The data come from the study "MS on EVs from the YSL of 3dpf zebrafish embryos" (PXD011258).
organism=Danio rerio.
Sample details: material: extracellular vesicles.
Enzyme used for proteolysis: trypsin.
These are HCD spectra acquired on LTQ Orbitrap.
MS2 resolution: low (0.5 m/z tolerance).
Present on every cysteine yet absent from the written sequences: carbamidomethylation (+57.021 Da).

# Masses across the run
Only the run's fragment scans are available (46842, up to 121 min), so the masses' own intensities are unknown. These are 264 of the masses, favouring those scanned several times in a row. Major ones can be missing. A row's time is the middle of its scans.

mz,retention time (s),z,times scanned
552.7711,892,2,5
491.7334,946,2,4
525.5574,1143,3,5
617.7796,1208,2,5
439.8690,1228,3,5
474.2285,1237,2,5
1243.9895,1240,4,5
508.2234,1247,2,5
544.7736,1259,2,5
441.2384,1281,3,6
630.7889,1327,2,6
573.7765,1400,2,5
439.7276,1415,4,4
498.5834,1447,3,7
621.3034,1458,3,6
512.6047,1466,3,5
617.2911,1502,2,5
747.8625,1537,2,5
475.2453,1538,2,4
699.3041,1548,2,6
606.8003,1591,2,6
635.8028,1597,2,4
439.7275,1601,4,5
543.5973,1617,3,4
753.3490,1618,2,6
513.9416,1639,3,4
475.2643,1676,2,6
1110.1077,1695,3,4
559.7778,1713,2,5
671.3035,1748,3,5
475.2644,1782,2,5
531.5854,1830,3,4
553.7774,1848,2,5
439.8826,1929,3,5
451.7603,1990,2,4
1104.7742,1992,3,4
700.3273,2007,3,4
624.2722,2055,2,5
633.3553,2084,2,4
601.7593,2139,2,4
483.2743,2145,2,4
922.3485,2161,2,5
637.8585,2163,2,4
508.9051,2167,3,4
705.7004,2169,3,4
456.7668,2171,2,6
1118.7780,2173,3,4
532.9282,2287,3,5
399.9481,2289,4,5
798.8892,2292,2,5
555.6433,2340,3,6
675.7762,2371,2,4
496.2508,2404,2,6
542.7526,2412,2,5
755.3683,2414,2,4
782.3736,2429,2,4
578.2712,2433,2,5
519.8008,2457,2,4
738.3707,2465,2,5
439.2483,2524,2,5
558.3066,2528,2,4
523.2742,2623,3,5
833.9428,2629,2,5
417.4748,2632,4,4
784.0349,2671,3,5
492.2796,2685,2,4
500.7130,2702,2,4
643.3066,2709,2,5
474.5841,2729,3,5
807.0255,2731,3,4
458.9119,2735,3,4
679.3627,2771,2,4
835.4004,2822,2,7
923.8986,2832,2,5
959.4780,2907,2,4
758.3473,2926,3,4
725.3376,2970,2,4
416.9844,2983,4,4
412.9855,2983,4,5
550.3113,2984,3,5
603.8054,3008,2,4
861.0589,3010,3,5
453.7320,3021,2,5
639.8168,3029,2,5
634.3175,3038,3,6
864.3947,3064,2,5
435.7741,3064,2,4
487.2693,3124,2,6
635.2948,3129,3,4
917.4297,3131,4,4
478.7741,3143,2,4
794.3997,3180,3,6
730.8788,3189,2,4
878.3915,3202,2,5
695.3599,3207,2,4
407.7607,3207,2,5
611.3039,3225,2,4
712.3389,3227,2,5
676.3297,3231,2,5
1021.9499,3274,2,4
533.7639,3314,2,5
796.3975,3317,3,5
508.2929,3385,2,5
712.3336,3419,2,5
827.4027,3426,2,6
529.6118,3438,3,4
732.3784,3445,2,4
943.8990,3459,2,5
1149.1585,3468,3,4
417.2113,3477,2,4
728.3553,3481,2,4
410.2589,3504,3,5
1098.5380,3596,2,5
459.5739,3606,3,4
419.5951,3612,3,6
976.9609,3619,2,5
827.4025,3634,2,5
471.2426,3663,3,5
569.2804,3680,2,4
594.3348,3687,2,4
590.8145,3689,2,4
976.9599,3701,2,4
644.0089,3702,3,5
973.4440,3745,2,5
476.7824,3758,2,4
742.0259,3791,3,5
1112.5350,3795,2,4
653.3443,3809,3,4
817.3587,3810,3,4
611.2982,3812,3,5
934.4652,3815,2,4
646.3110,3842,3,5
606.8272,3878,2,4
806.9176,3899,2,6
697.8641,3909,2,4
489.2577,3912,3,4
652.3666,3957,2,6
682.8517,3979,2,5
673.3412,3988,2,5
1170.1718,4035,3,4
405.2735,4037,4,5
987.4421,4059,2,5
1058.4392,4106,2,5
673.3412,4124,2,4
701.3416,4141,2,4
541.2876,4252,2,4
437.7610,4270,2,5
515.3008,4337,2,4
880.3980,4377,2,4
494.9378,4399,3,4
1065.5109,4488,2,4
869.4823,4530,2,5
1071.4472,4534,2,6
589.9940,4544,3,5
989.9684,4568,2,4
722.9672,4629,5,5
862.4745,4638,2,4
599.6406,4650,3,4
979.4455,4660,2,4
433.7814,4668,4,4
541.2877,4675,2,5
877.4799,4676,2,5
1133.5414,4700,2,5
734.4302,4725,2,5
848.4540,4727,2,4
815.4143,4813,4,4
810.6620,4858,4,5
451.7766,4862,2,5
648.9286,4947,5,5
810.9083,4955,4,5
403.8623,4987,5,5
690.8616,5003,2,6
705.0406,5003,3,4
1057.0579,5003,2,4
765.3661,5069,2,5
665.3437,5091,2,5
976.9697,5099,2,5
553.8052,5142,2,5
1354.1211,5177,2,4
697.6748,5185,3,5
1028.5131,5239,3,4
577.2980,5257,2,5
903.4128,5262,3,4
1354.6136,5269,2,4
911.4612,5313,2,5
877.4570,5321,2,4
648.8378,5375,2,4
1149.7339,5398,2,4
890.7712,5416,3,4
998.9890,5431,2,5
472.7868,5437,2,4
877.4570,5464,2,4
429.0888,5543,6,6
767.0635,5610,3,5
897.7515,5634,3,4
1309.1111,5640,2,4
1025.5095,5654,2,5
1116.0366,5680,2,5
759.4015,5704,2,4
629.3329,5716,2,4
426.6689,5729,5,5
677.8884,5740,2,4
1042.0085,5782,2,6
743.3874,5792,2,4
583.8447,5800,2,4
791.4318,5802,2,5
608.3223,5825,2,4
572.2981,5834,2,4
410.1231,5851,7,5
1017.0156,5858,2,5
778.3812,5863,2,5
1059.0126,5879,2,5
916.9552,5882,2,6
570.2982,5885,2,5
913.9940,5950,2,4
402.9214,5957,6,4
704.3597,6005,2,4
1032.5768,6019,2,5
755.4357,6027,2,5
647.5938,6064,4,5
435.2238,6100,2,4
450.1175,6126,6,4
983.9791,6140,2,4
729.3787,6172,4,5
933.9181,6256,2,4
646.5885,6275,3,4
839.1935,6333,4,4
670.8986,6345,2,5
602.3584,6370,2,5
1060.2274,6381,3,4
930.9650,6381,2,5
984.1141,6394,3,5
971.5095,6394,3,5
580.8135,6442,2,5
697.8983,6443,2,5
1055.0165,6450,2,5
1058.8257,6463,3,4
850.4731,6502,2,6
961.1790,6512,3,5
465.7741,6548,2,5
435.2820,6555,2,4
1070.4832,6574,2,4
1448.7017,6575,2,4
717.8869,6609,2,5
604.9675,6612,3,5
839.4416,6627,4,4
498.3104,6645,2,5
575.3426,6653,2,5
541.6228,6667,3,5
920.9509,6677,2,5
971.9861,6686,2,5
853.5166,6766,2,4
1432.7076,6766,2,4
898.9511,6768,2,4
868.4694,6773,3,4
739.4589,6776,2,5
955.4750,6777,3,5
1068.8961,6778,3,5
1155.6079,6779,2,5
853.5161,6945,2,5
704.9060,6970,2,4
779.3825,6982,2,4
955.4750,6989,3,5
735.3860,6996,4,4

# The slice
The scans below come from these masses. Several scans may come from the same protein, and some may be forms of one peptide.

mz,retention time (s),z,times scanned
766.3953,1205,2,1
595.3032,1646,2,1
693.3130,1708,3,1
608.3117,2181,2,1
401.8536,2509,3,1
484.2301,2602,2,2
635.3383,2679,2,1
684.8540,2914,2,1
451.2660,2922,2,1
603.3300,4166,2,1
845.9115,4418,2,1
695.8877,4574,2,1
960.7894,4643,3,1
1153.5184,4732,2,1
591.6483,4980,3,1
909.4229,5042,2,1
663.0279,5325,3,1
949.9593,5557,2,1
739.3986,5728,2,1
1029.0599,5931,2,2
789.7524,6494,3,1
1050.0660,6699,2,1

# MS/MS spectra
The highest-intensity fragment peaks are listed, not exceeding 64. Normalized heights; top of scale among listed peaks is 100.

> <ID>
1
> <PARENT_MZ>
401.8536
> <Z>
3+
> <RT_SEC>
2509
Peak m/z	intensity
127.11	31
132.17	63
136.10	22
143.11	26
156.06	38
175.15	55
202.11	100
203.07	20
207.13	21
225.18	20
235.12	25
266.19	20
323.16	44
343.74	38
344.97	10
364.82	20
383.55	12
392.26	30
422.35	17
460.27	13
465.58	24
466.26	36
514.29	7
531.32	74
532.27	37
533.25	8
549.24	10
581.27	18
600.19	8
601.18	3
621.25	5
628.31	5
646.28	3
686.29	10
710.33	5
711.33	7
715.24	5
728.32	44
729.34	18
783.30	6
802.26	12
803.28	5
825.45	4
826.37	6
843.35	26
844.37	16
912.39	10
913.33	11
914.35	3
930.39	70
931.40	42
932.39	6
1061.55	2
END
Rank 1: AAMSDFDRYK (confidence 0.99)
From: Large ribosomal subunit protein eL14 (rpl14, Q6DRN7)
Explained peaks:
mz,ion
136.10,imm(Y)
143.11,b2
364.82,y5 2+
422.35,y6 2+
465.58,y7 2+
466.26,y3
531.32,y8 2+
581.27,y4
710.33,y5-H2O
711.33,y5-NH3
728.32,y5
729.34,y5 isotope
825.45,y6-H2O
826.37,y6-NH3
843.35,y6
844.37,y6 isotope
912.39,y7-H2O
913.33,y7-NH3
914.35,y7-NH3 isotope
930.39,y7
931.40,y7 isotope
1061.55,y8

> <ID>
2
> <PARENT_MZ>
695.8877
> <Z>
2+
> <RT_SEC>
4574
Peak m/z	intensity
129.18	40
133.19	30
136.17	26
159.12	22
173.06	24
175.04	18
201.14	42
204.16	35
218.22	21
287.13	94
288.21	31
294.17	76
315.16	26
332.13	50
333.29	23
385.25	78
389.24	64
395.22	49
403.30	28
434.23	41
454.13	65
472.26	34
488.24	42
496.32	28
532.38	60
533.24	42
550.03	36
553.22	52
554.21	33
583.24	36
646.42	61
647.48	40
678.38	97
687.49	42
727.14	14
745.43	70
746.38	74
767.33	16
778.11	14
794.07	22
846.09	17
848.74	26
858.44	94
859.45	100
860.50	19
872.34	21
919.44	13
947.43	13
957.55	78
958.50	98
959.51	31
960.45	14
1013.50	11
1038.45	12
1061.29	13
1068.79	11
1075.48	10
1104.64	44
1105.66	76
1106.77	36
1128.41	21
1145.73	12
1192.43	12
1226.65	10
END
Rank 1: TGQFVLVNSIQGK (confidence 0.99)
From: Dehydrogenase/reductase SDR family member 7C-A (dhrs7ca, A8E5C5)
Explained peaks:
mz,ion
129.18,y1-H2O
159.12,b2
204.16,y2
287.13,b3
315.16,y3-NH3
332.13,y3
434.23,b4
532.38,y5
646.42,y6
745.43,y7
858.44,y8
859.45,b8
860.50,b8 isotope
957.55,y9
1104.64,y10
1226.65,b12-H2O

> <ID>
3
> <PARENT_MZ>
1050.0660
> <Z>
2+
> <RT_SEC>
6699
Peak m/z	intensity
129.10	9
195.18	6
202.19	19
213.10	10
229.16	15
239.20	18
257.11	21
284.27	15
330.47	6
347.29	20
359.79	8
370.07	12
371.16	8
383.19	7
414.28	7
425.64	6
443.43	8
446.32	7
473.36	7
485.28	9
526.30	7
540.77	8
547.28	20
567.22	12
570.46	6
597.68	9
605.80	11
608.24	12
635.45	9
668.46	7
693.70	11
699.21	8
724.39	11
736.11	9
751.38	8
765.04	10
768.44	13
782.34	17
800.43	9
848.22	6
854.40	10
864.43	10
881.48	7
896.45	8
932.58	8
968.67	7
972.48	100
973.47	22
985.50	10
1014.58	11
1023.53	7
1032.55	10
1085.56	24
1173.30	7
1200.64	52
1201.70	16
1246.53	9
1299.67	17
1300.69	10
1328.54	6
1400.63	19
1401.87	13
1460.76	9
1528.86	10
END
Rank 1: (+42.01)-TILSNQTVDIPDNVTVSLK (confidence 0.85)
From: Large ribosomal subunit protein uL6 (rpl9, Q6DRM3)
Explained peaks:
mz,ion
129.10,y1-H2O
229.16,a2
239.20,b2-H2O
257.11,b2
347.29,y3
370.07,b3
446.32,y4
547.28,y5
699.21,b6
765.04,y14 2+
782.34,b7-H2O
800.43,b7
881.48,b8-H2O
972.48,y9
973.47,y9 isotope
1014.58,b9
1085.56,y10
1200.64,y11
1201.70,y11 isotope
1299.67,y12
1300.69,y12 isotope
1400.63,y13
1528.86,y14

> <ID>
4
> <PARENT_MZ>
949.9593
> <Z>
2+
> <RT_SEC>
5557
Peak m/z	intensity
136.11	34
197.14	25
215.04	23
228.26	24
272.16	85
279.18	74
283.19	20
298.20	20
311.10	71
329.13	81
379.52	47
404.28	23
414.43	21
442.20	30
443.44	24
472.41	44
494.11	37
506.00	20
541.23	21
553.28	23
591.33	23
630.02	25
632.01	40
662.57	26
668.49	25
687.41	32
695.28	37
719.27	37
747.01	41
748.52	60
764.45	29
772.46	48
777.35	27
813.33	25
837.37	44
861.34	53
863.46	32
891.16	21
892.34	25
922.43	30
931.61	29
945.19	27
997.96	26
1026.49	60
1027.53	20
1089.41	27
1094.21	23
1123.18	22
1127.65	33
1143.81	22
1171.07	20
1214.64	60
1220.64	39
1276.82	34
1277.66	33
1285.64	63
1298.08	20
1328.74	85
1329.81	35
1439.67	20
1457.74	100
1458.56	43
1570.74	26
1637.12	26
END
Rank 1: (+42.01)-ATNLENSTYDLYSIPR (confidence 0.80)
From: Coatomer subunit alpha (copa, Q6DRK5), if the peptide is right
Explained peaks:
mz,ion
136.11,imm(Y)
197.14,b2-H2O
215.04,b2
272.16,y2
311.10,b3-H2O
329.13,b3
414.43,a4
442.20,b4
472.41,y4
553.28,b5-H2O
668.49,b6-NH3
748.52,y6
772.46,b7
863.46,y7
1026.49,y8
1027.53,y8 isotope
1127.65,y9
1214.64,y10
1328.74,y11
1329.81,y11 isotope
1439.67,y12-H2O
1457.74,y12
1458.56,y12 isotope
1570.74,y13

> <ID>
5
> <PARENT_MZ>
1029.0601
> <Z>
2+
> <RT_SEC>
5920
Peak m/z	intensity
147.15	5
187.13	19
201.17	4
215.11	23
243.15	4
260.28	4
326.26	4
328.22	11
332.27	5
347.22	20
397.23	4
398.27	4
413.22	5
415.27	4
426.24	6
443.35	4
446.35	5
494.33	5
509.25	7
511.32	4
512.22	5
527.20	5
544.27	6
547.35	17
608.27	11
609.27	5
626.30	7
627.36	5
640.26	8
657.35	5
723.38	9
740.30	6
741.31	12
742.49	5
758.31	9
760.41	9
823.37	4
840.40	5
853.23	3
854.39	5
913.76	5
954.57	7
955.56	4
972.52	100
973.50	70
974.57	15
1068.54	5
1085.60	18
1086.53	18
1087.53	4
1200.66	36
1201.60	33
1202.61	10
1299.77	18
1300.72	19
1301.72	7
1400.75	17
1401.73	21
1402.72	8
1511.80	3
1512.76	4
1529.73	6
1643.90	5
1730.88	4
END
Relative to scan 3, the neutral mass is about 42.01 Da lighter. Shared peaks include that scan's y3, y4, y5, y9, y11, y12 and y13. Moved by the same mass: that scan's b2 to 215.11, b3 to 328.22, b6 to 657.35, b7 to 758.31.
Rank 1: TILSNQTVDIPDNVTVSLK (confidence 0.99)
From: Large ribosomal subunit protein uL6 (rpl9, Q6DRM3)
Explained peaks:
mz,ion
147.15,y1
187.13,a2
215.11,b2
243.15,y2-NH3
260.28,y2
328.22,b3
347.22,y3
397.23,b4-H2O
415.27,b4
446.35,y4
511.32,b5-H2O
512.22,b5-NH3
547.35,y5
640.26,b6-NH3
657.35,b6
740.30,b7-H2O
741.31,b7-NH3
758.31,b7
760.41,y7
840.40,b8-NH3
972.52,y9
973.50,y9 isotope
1085.60,y10 or b10
1200.66,y11
1201.60,y11 isotope
1299.77,y12
1400.75,y13
1511.80,y14-NH3

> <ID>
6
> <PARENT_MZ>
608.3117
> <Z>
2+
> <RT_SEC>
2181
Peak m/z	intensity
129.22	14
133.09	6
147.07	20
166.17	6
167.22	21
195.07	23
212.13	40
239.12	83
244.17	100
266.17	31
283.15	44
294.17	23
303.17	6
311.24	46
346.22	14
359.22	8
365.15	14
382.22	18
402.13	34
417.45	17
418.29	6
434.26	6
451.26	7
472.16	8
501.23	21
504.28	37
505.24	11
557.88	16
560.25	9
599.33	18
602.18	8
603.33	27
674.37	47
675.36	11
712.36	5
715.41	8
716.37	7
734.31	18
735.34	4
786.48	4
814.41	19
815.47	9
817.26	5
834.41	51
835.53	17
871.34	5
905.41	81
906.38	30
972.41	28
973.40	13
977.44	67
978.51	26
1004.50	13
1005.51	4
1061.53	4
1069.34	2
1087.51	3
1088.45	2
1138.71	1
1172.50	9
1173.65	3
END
Rank 1: (+26.02)-QGVACAVSAAQK (confidence 0.85)
From: Large ribosomal subunit protein uL6 (rpl9, Q6DRM3)
Explained peaks:
mz,ion
147.07,y1
195.07,b2-NH3
212.13,b2
283.15,a3
294.17,b3-NH3
311.24,b3
346.22,y3
365.15,b4-NH3
382.22,b4
504.28,y5
505.24,y5 isotope
599.33,parent-H2O 2+
603.33,y6
674.37,y7
675.36,y7 isotope
712.36,b7
834.41,y8
835.53,y8 isotope
905.41,y9
906.38,y9 isotope
1004.50,y10
1005.51,y10 isotope
1061.53,y11

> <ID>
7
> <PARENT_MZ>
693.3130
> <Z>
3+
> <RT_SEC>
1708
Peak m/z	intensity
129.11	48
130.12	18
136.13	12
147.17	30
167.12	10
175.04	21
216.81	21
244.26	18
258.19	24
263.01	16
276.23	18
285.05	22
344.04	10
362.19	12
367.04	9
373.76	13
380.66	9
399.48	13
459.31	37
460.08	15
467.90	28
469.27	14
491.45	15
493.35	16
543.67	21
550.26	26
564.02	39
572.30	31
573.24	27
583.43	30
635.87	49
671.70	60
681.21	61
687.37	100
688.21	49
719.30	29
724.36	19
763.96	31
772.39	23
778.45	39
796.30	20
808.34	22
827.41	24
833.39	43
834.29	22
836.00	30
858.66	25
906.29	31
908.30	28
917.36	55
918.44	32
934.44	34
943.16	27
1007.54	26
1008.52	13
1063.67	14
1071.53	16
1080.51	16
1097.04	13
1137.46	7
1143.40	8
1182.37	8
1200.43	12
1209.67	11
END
Rank 1: RTEEFDQTHTNPSQMEK (confidence 0.99)
From: Tripeptidyl-peptidase 2 (tpp2, A0A8M1RJV2)
Explained peaks:
mz,ion
129.11,a1 or y1-H2O
147.17,y1
258.19,b2
276.23,y2
467.90,y8 2+
687.37,parent-H2O 3+
719.30,y6
772.39,b13 2+
778.45,b6
827.41,b14-H2O 2+
833.39,y7
834.29,y7 isotope
906.29,b7
934.44,y8
1007.54,b8
1008.52,b8 isotope
1071.53,y9

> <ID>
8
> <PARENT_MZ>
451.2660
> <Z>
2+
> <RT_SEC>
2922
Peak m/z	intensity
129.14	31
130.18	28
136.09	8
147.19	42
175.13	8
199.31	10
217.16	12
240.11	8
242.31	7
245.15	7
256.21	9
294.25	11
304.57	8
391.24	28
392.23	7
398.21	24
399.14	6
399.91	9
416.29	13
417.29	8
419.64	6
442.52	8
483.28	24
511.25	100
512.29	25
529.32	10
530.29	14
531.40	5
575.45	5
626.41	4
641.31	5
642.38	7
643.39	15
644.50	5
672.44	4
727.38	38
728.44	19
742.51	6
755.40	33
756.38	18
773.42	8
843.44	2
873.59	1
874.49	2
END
Rank 1: (+42.01)-RQALPFK (confidence 0.80)
From: Large ribosomal subunit protein eL14 (rpl14, Q6DRN7), if the peptide is right
Explained peaks:
mz,ion
129.14,y1-H2O
147.19,y1
199.31,b1
256.21,b4 2+
294.25,y2
391.24,y3
392.23,y3 isotope
398.21,b3
399.14,b3 isotope
442.52,parent-H2O 2+
483.28,a4
511.25,b4
512.29,b4 isotope
575.45,y5
755.40,b6
756.38,b6 isotope

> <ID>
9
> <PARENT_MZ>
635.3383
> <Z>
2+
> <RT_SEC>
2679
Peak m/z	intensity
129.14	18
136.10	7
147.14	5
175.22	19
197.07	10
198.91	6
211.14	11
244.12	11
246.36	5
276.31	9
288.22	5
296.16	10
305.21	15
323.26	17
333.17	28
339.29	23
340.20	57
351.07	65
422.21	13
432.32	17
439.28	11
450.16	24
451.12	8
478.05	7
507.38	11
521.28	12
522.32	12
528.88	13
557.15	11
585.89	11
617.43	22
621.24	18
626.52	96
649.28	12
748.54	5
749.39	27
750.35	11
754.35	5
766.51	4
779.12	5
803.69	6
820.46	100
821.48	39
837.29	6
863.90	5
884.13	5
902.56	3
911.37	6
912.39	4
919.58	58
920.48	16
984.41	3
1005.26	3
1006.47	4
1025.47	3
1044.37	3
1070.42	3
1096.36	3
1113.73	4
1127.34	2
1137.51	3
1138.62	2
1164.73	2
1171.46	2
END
Rank 1: (+42.01)-GGGHVAQVYAIR (confidence 0.80)
From: Small ribosomal subunit protein uS9 (rps16, Q1LWH1), if the peptide is right
Explained peaks:
mz,ion
129.14,a2
136.10,imm(Y)
175.22,y1
197.07,b3-NH3
288.22,y2
333.17,b4-H2O
351.07,b4
422.21,a5
432.32,b5-H2O
450.16,b5
451.12,b5 isotope
521.28,b6
522.32,y4
528.88,y9 2+
585.89,y11 2+
626.52,parent-H2O 2+
649.28,b7
749.39,y6
750.35,y6 isotope
820.46,y7
821.48,y7 isotope
902.56,y8-NH3
911.37,b9
912.39,b9 isotope
919.58,y8
920.48,y8 isotope
1113.73,y10

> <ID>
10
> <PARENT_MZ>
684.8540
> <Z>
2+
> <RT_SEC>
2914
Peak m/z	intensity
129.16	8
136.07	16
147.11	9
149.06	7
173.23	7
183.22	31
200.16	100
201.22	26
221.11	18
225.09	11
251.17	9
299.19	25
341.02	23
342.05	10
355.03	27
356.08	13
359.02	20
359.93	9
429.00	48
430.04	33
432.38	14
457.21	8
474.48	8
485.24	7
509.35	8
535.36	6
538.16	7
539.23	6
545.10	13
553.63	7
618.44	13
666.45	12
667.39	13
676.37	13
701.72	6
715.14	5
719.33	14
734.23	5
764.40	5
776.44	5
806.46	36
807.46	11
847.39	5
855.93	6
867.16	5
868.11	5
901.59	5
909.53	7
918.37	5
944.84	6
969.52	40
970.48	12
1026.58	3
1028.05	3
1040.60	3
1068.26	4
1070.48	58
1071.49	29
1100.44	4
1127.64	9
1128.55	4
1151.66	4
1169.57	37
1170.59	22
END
Rank 1: AQVTYSTADLTAK (confidence 0.99)
From: Integrin beta (itgb4, Q4U0S1)
Explained peaks:
mz,ion
129.16,y1-H2O
136.07,imm(Y)
147.11,y1
183.22,b2-NH3
200.16,b2
299.19,b3
432.38,y4
485.24,y9 2+
535.36,a5
618.44,y6
719.33,y7
734.23,b7-NH3
806.46,y8
807.46,y8 isotope
909.53,a9
969.52,y9
970.48,y9 isotope
1070.48,y10
1071.49,y10 isotope
1169.57,y11
1170.59,y11 isotope

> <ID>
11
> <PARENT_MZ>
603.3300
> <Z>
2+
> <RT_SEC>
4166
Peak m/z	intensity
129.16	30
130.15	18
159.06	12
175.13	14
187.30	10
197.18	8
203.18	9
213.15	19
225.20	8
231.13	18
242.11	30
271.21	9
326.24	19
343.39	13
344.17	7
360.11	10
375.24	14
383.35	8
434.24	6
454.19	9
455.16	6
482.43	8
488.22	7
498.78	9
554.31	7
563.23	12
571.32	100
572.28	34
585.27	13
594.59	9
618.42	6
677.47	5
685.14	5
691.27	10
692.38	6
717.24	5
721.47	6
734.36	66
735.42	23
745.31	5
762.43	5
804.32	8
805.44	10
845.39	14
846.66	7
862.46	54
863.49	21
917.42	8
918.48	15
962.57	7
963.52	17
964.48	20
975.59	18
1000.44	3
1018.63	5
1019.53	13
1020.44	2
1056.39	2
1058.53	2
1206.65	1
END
Rank 1: ETIQYPVSLR (confidence 0.99)
From: Integrin beta (itgb4, Q4U0S1)
Explained peaks:
mz,ion
175.13,y1
203.18,a2
213.15,b2-H2O
231.13,b2
271.21,y2-NH3
326.24,b3-H2O
344.17,b3
375.24,y3
454.19,b4-H2O
488.22,y8 2+
554.31,y5-NH3
571.32,y5
572.28,y5 isotope
594.59,parent-H2O 2+
618.42,b5-NH3
734.36,y6
735.42,y6 isotope
845.39,y7-NH3
862.46,y7
863.49,y7 isotope
918.48,b8
975.59,y8
1058.53,y9-H2O

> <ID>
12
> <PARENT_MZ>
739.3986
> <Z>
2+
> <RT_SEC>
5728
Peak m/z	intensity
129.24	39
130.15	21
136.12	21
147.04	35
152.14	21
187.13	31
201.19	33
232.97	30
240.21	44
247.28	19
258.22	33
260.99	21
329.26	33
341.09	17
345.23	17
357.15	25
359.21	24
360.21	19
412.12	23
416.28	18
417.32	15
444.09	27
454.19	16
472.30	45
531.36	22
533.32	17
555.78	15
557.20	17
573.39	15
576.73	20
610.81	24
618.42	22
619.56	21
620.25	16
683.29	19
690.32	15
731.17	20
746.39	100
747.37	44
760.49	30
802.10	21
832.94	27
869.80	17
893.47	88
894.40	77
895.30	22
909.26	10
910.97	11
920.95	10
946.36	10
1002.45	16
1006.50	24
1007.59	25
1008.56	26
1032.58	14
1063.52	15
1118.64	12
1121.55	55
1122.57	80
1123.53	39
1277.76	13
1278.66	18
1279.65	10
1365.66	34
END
Rank 1: ISGVDLFGASDAVVK (confidence 0.99)
From: Coatomer subunit alpha (copa, Q6DRK5)
Explained peaks:
mz,ion
147.04,y1
201.19,b2
240.21,b3-H2O
258.22,b3
345.23,y3
357.15,b4
416.28,y4
454.19,b5-H2O
472.30,b5
531.36,y5
610.81,y12 2+
618.42,y6
746.39,y8
747.37,y8 isotope
893.47,y9
1006.50,y10
1121.55,y11
1277.76,y13

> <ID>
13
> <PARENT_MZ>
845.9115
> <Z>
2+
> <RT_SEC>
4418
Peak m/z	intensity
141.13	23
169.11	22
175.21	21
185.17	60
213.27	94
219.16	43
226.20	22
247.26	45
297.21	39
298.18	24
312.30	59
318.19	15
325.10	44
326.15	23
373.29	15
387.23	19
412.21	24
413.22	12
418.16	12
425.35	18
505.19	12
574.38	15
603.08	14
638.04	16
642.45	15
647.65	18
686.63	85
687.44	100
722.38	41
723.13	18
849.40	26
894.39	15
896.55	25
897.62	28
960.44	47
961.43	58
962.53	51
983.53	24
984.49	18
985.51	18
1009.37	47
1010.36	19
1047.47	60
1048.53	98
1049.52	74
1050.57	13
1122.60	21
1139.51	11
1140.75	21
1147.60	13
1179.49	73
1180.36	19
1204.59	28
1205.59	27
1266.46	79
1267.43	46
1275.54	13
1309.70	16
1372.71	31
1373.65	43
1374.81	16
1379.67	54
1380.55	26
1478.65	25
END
Rank 1: VIVLSGLCSNDCPEK (confidence 0.99)
From: T-cell immunomodulatory protein (itfg1, A0AC58G5G6)
Explained peaks:
mz,ion
185.17,a2
213.27,b2
312.30,b3
373.29,y3
425.35,b4
505.19,y8 2+
849.40,y7
1009.37,y8
1010.36,y8 isotope
1122.60,y9
1179.49,y10
1180.36,y10 isotope
1266.46,y11
1267.43,y11 isotope
1379.67,y12
1380.55,y12 isotope
1478.65,y13

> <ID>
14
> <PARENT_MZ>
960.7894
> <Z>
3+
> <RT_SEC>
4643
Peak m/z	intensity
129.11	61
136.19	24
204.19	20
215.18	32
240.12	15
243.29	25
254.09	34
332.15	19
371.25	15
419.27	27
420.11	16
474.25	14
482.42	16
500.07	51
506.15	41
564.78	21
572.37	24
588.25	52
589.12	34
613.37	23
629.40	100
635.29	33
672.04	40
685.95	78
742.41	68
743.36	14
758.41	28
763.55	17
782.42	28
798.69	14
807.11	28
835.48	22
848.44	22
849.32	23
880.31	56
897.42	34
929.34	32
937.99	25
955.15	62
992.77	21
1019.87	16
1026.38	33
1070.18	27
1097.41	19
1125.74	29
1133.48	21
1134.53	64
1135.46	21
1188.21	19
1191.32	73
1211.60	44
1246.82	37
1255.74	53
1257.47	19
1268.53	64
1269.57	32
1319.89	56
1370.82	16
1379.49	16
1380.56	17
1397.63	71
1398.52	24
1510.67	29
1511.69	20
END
Rank 1: LEKEIETYHNLLEGGQEDFESSGAGK (confidence 0.99)
From: Keratin, type I cytoskeletal 9 (KRT9, P35527, Homo sapiens) (or a close relative), a common contaminant
Explained peaks:
mz,ion
129.11,y1-H2O
136.19,imm(Y)
204.19,y2
215.18,a2
243.29,b2
332.15,y4
371.25,b3
419.27,y5
500.07,b4
506.15,y6
572.37,b9 2+
613.37,b5
629.40,b10 2+
635.29,y7
685.95,b11 2+
742.41,b6
743.36,b6 isotope
782.42,y8
807.11,b13 2+
835.48,b14 2+
880.31,y24 3+
897.42,y9
937.99,y18 2+
955.15,parent-H2O 3+
992.77,b17 2+
1019.87,y19 2+
1026.38,y10
1070.18,y20 2+
1125.74,y21-H2O 2+ or b9-H2O
1134.53,y21 2+
1188.21,b20 2+
1191.32,y22 2+
1211.60,y12
1255.74,y23 2+
1257.47,b10
1268.53,y13
1269.57,y13 isotope
1319.89,y24 2+
1370.82,b11
1380.56,y14-NH3
1397.63,y14
1398.52,y14 isotope
1510.67,y15
1511.69,y15 isotope

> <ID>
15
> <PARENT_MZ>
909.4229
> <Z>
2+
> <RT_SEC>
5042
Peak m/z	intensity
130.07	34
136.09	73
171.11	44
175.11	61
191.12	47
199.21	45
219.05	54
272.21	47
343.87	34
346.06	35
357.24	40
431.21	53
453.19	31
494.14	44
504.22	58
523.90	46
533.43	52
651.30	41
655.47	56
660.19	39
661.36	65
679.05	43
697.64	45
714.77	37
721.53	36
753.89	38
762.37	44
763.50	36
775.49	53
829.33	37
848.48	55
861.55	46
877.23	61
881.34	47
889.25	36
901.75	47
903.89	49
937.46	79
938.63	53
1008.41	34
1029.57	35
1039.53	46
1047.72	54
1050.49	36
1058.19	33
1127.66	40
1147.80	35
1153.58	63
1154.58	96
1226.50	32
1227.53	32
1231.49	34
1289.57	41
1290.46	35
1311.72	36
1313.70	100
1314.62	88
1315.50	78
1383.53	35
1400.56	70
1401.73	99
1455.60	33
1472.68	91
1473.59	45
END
Rank 1: VVM(+15.99)ASCSEYIQNMLR isolated at M+1 (confidence 0.95)
From: Kelch-like protein 31 (klhl31, Q6Q7X9)
Explained peaks:
mz,ion
136.09,imm(Y)
171.11,a2
175.11,y1
199.21,b2
346.06,b3
504.22,b5
533.43,y4
661.36,y5
937.46,y7
938.63,y7 isotope
1153.58,y9
1313.70,y10
1314.62,y10 isotope
1400.56,y11

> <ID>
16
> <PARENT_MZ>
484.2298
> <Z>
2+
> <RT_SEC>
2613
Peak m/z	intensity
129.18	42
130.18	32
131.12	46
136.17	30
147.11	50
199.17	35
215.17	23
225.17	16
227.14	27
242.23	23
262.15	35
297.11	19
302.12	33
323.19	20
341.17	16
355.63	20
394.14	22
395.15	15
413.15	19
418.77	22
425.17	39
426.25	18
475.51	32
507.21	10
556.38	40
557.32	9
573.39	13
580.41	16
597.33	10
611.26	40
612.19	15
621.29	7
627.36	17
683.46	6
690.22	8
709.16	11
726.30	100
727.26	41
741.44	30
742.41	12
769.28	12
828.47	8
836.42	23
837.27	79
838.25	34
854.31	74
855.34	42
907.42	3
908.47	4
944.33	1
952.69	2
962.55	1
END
Rank 1: IQDWYDK (confidence 0.98)
From: Keratin, type I cytoskeletal 9 (KRT9, P35527, Homo sapiens) (or a close relative), a common contaminant
Explained peaks:
mz,ion
129.18,y1-H2O
136.17,imm(Y)
147.11,y1
225.17,b2-NH3
242.23,b2
262.15,y2
297.11,y4-H2O 2+
418.77,y6-H2O 2+
425.17,y3
475.51,parent-H2O 2+
611.26,y4
612.19,y4 isotope
726.30,y5
727.26,y5 isotope
836.42,y6-H2O
854.31,y6
855.34,y6 isotope

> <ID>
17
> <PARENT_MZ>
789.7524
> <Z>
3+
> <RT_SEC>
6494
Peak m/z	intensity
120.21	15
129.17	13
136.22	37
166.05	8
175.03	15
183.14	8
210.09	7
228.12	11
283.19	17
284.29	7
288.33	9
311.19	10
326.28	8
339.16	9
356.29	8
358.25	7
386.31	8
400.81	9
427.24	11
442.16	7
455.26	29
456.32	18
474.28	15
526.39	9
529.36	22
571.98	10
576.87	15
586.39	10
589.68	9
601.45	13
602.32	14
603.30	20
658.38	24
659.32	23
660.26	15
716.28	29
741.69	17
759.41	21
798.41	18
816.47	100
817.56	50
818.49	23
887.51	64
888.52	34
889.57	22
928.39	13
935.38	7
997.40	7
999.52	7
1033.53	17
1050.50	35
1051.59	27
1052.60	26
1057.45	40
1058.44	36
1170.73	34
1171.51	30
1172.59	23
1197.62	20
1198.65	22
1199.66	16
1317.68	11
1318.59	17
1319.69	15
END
Rank 1: KVQVPSCEEIFYAGTGSLLLR (confidence 0.99)
From: Coatomer subunit alpha (copa, Q6DRK5)
Explained peaks:
mz,ion
136.22,imm(Y)
175.03,y1
210.09,b2-H2O
228.12,b2
339.16,b3-NH3
356.29,b3
427.24,a4
455.26,b4
529.36,b9 2+
576.87,b10-H2O 2+
601.45,y5
658.38,y6
759.41,y7
798.41,y8-H2O
816.47,y8
817.56,y8 isotope
887.51,y9
888.52,y9 isotope
928.39,b8
997.40,y18-H2O 2+
1033.53,y10-NH3
1050.50,y10
1051.59,y10 isotope
1057.45,b9
1170.73,b10
1197.62,y11
1317.68,b11

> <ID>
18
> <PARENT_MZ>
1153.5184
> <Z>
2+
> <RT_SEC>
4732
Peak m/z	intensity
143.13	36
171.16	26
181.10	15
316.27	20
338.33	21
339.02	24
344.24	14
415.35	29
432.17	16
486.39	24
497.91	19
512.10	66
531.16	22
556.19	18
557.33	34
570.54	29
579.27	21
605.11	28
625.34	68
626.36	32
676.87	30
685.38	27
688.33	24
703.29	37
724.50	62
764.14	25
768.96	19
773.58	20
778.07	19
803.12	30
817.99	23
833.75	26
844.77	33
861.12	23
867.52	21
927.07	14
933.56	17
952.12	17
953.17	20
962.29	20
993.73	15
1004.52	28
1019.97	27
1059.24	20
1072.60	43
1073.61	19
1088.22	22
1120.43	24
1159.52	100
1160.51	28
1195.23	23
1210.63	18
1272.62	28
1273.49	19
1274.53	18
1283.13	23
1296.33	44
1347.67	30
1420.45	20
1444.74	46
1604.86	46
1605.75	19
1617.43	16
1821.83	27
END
Rank 1: AVVDTSECGDLSSCTVLSSYR (confidence 0.99)
From: Tripeptidyl-peptidase 2 (tpp2, A0A8M1RJV2)
Explained peaks:
mz,ion
143.13,a2
171.16,b2
338.33,y2
486.39,b5
512.10,y4
625.34,y5
626.36,y5 isotope
685.38,y12-H2O 2+ or b7-NH3
724.50,y6
803.12,y14 2+
867.52,y15 2+
1072.60,y9
1073.61,y9 isotope
1159.52,y10
1160.51,y10 isotope
1272.62,y11
1273.49,y11 isotope
1444.74,y13
1604.86,y14
1605.75,y14 isotope

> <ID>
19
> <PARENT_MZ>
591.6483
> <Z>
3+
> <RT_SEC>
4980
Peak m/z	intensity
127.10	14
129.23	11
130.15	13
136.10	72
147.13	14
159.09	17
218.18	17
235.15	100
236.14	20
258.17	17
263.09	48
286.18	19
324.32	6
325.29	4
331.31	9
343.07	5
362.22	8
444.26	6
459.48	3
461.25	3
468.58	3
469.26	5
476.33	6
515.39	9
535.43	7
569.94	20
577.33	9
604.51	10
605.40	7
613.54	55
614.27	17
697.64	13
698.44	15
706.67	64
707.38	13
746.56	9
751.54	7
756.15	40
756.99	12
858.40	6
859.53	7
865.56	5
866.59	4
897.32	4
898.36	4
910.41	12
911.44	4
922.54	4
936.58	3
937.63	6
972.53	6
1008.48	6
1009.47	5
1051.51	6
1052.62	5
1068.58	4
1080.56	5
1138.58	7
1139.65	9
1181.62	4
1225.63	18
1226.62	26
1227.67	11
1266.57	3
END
Rank 1: YVVWSSDANHVALLAK (confidence 0.99)
From: Coatomer subunit alpha (copa, Q6DRK5)
Explained peaks:
mz,ion
130.15,y1-NH3
136.10,imm(Y)
147.13,y1
159.09,imm(W)
218.18,y2
235.15,a2
258.17,y5 2+
263.09,b2
331.31,y3
362.22,b3
444.26,y4
469.26,y9 2+
515.39,y5
569.94,y11 2+
604.51,y12-H2O 2+
613.54,y12 2+
614.27,y6
706.67,y13 2+
751.54,y7
756.15,y14 2+
865.56,y8
936.58,y9
1051.51,y10
1052.62,y10 isotope
1138.58,y11
1225.63,y12

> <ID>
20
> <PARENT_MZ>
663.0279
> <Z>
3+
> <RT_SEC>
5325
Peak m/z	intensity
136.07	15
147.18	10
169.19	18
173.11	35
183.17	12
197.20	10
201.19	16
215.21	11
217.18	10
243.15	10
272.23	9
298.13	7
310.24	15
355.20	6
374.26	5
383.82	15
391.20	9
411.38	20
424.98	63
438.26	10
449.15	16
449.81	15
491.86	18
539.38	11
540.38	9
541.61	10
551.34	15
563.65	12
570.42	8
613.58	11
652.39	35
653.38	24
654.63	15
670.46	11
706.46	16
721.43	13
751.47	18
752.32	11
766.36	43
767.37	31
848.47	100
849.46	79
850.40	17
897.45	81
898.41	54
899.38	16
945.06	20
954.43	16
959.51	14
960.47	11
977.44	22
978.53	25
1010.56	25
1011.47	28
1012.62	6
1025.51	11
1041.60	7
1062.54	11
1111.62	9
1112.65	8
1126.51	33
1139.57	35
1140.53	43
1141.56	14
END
Rank 1: VNGRPLEMIEPVTLQYK (confidence 0.99)
From: Small ribosomal subunit protein uS9 (rps16, Q1LWH1)
Explained peaks:
mz,ion
136.07,imm(Y)
147.18,y1
243.15,a3
310.24,y2
383.82,b7 2+
424.98,y7 2+
438.26,y3
449.15,b8 2+
551.34,y4
570.42,b10 2+
652.39,y5
751.47,y6
752.32,y6 isotope
766.36,b7
848.47,y7
897.45,b8
898.41,b8 isotope
959.51,y8-H2O
960.47,y8-H2O isotope
977.44,y8
1010.56,b9
1139.57,b10

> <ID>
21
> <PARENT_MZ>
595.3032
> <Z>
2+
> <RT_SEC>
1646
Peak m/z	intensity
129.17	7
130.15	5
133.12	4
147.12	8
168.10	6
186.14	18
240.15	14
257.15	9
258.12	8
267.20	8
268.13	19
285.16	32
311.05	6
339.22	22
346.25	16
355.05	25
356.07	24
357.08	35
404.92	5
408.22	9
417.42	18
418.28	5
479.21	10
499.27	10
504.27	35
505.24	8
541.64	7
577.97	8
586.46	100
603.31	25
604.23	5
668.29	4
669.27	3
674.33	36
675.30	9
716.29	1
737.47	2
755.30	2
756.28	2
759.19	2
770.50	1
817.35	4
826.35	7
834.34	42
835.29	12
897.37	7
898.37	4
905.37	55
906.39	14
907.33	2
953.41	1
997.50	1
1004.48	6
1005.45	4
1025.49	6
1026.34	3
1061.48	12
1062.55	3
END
Against scan 6, the neutral mass is about 26.02 Da lighter. The peaks in common include scan 6's y3, y5, y6, y7, y8, y9, y10 and y11. Moved by the same mass: scan 6's b2 to 186.14, b3 to 285.16.
Rank 1: QGVACAVSAAQK (confidence 0.99)
From: Large ribosomal subunit protein uL6 (rpl9, Q6DRM3)
Explained peaks:
mz,ion
129.17,y1-H2O
147.12,y1
168.10,b2-H2O
186.14,b2
257.15,a3 or y2-H2O
267.20,b3-H2O
268.13,b3-NH3
285.16,b3
339.22,b4-NH3
346.25,y3
417.42,y4 or y8 2+
499.27,b5-NH3
504.27,y5
505.24,y5 isotope
586.46,parent-H2O 2+
603.31,y6
604.23,y6 isotope
668.29,b7-H2O
674.33,y7
675.30,y7 isotope
755.30,b8-H2O
817.35,y8-NH3
826.35,b9-H2O
834.34,y8
835.29,y8 isotope
897.37,b10-H2O
905.37,y9
906.39,y9 isotope
1004.48,y10
1005.45,y10 isotope
1025.49,b11-H2O
1026.34,b11-H2O isotope
1061.48,y11
1062.55,y11 isotope

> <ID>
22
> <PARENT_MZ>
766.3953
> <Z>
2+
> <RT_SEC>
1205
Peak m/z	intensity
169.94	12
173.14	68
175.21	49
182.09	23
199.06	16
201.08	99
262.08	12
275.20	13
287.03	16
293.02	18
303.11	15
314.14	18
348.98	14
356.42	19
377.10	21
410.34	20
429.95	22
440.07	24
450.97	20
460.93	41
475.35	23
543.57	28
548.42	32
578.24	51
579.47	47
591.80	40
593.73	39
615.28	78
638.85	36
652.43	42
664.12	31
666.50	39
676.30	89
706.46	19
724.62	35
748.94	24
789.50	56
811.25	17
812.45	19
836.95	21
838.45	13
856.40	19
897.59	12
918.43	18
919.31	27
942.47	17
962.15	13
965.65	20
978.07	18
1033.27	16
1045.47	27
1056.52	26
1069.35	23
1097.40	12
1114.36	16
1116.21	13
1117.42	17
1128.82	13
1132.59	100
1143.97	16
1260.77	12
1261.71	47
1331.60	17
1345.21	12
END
Rank 1: TVAQSQQIQSSAQR (confidence 0.99)
From: Replication factor C subunit 3 (rfc3, Q8AW06)
Explained peaks:
mz,ion
173.14,a2
175.21,y1
201.08,b2
303.11,y2
548.42,y5
615.28,b6
666.50,y12 2+
676.30,y6
789.50,y7
838.45,b8-H2O
856.40,b8
1045.47,y9
1132.59,y10
1331.60,y12

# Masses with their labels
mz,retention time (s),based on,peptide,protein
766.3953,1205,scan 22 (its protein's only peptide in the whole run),TVAQSQQIQSSAQR,rfc3 (rests on one peptide)
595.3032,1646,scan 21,QGVACAVSAAQK,rpl9
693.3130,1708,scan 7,RTEEFDQTHTNPSQMEK,tpp2
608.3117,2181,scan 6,(+26.02)-QGVACAVSAAQK,rpl9
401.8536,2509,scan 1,AAMSDFDRYK,rpl14
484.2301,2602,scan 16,IQDWYDK,"KRT9 of Homo sapiens (or a close relative), a contaminant"
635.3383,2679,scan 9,(+42.01)-GGGHVAQVYAIR (uncertain),"rps16, if the peptide is right"
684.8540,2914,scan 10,AQVTYSTADLTAK,itgb4
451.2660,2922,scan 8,(+42.01)-RQALPFK (uncertain),"rpl14, if the peptide is right"
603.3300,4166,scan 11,ETIQYPVSLR,itgb4
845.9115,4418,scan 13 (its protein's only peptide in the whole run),VIVLSGLCSNDCPEK,itfg1 (rests on one peptide)
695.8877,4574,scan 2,TGQFVLVNSIQGK,dhrs7ca
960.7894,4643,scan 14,LEKEIETYHNLLEGGQEDFESSGAGK,"KRT9 of Homo sapiens (or a close relative), a contaminant"
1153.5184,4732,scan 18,AVVDTSECGDLSSCTVLSSYR,tpp2
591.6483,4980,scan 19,YVVWSSDANHVALLAK,copa
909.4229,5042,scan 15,VVM(+15.99)ASCSEYIQNMLR isolated at M+1,klhl31
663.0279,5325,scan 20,VNGRPLEMIEPVTLQYK,rps16
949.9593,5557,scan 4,(+42.01)-ATNLENSTYDLYSIPR (uncertain),"copa, if the peptide is right"
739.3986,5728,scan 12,ISGVDLFGASDAVVK,copa
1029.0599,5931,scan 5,TILSNQTVDIPDNVTVSLK,rpl9
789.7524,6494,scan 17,KVQVPSCEEIFYAGTGSLLLR,copa
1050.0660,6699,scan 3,(+42.01)-TILSNQTVDIPDNVTVSLK,rpl9

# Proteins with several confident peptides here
- Scans 3, 5, 6 and 21: 2 peptides of Large ribosomal subunit protein uL6 (rpl9, Q6DRM3). These scans cover residues 3-21 and 130-141 of its 193 residues.
- Scans 7 and 18: 2 peptides of Tripeptidyl-peptidase 2 (tpp2, A0A8M1RJV2). These scans cover residues 152-168 and 208-228 of its 1249 residues.
- Scans 10 and 11: 2 peptides of Integrin beta (itgb4, Q4U0S1). These scans cover residues 815-824 and 1023-1035 of its 1893 residues.
- Scans 12, 17 and 19: 3 peptides of Coatomer subunit alpha (copa, Q6DRK5). These scans cover residues 184-198, 447-467 and 493-508 of its 1224 residues. Scan 4 may belong here too.
- Scans 14 and 16: 2 peptides of Keratin, type I cytoskeletal 9 (KRT9, P35527, Homo sapiens), a common contaminant. These scans cover residues 185-191 and 447-472 of its 623 residues.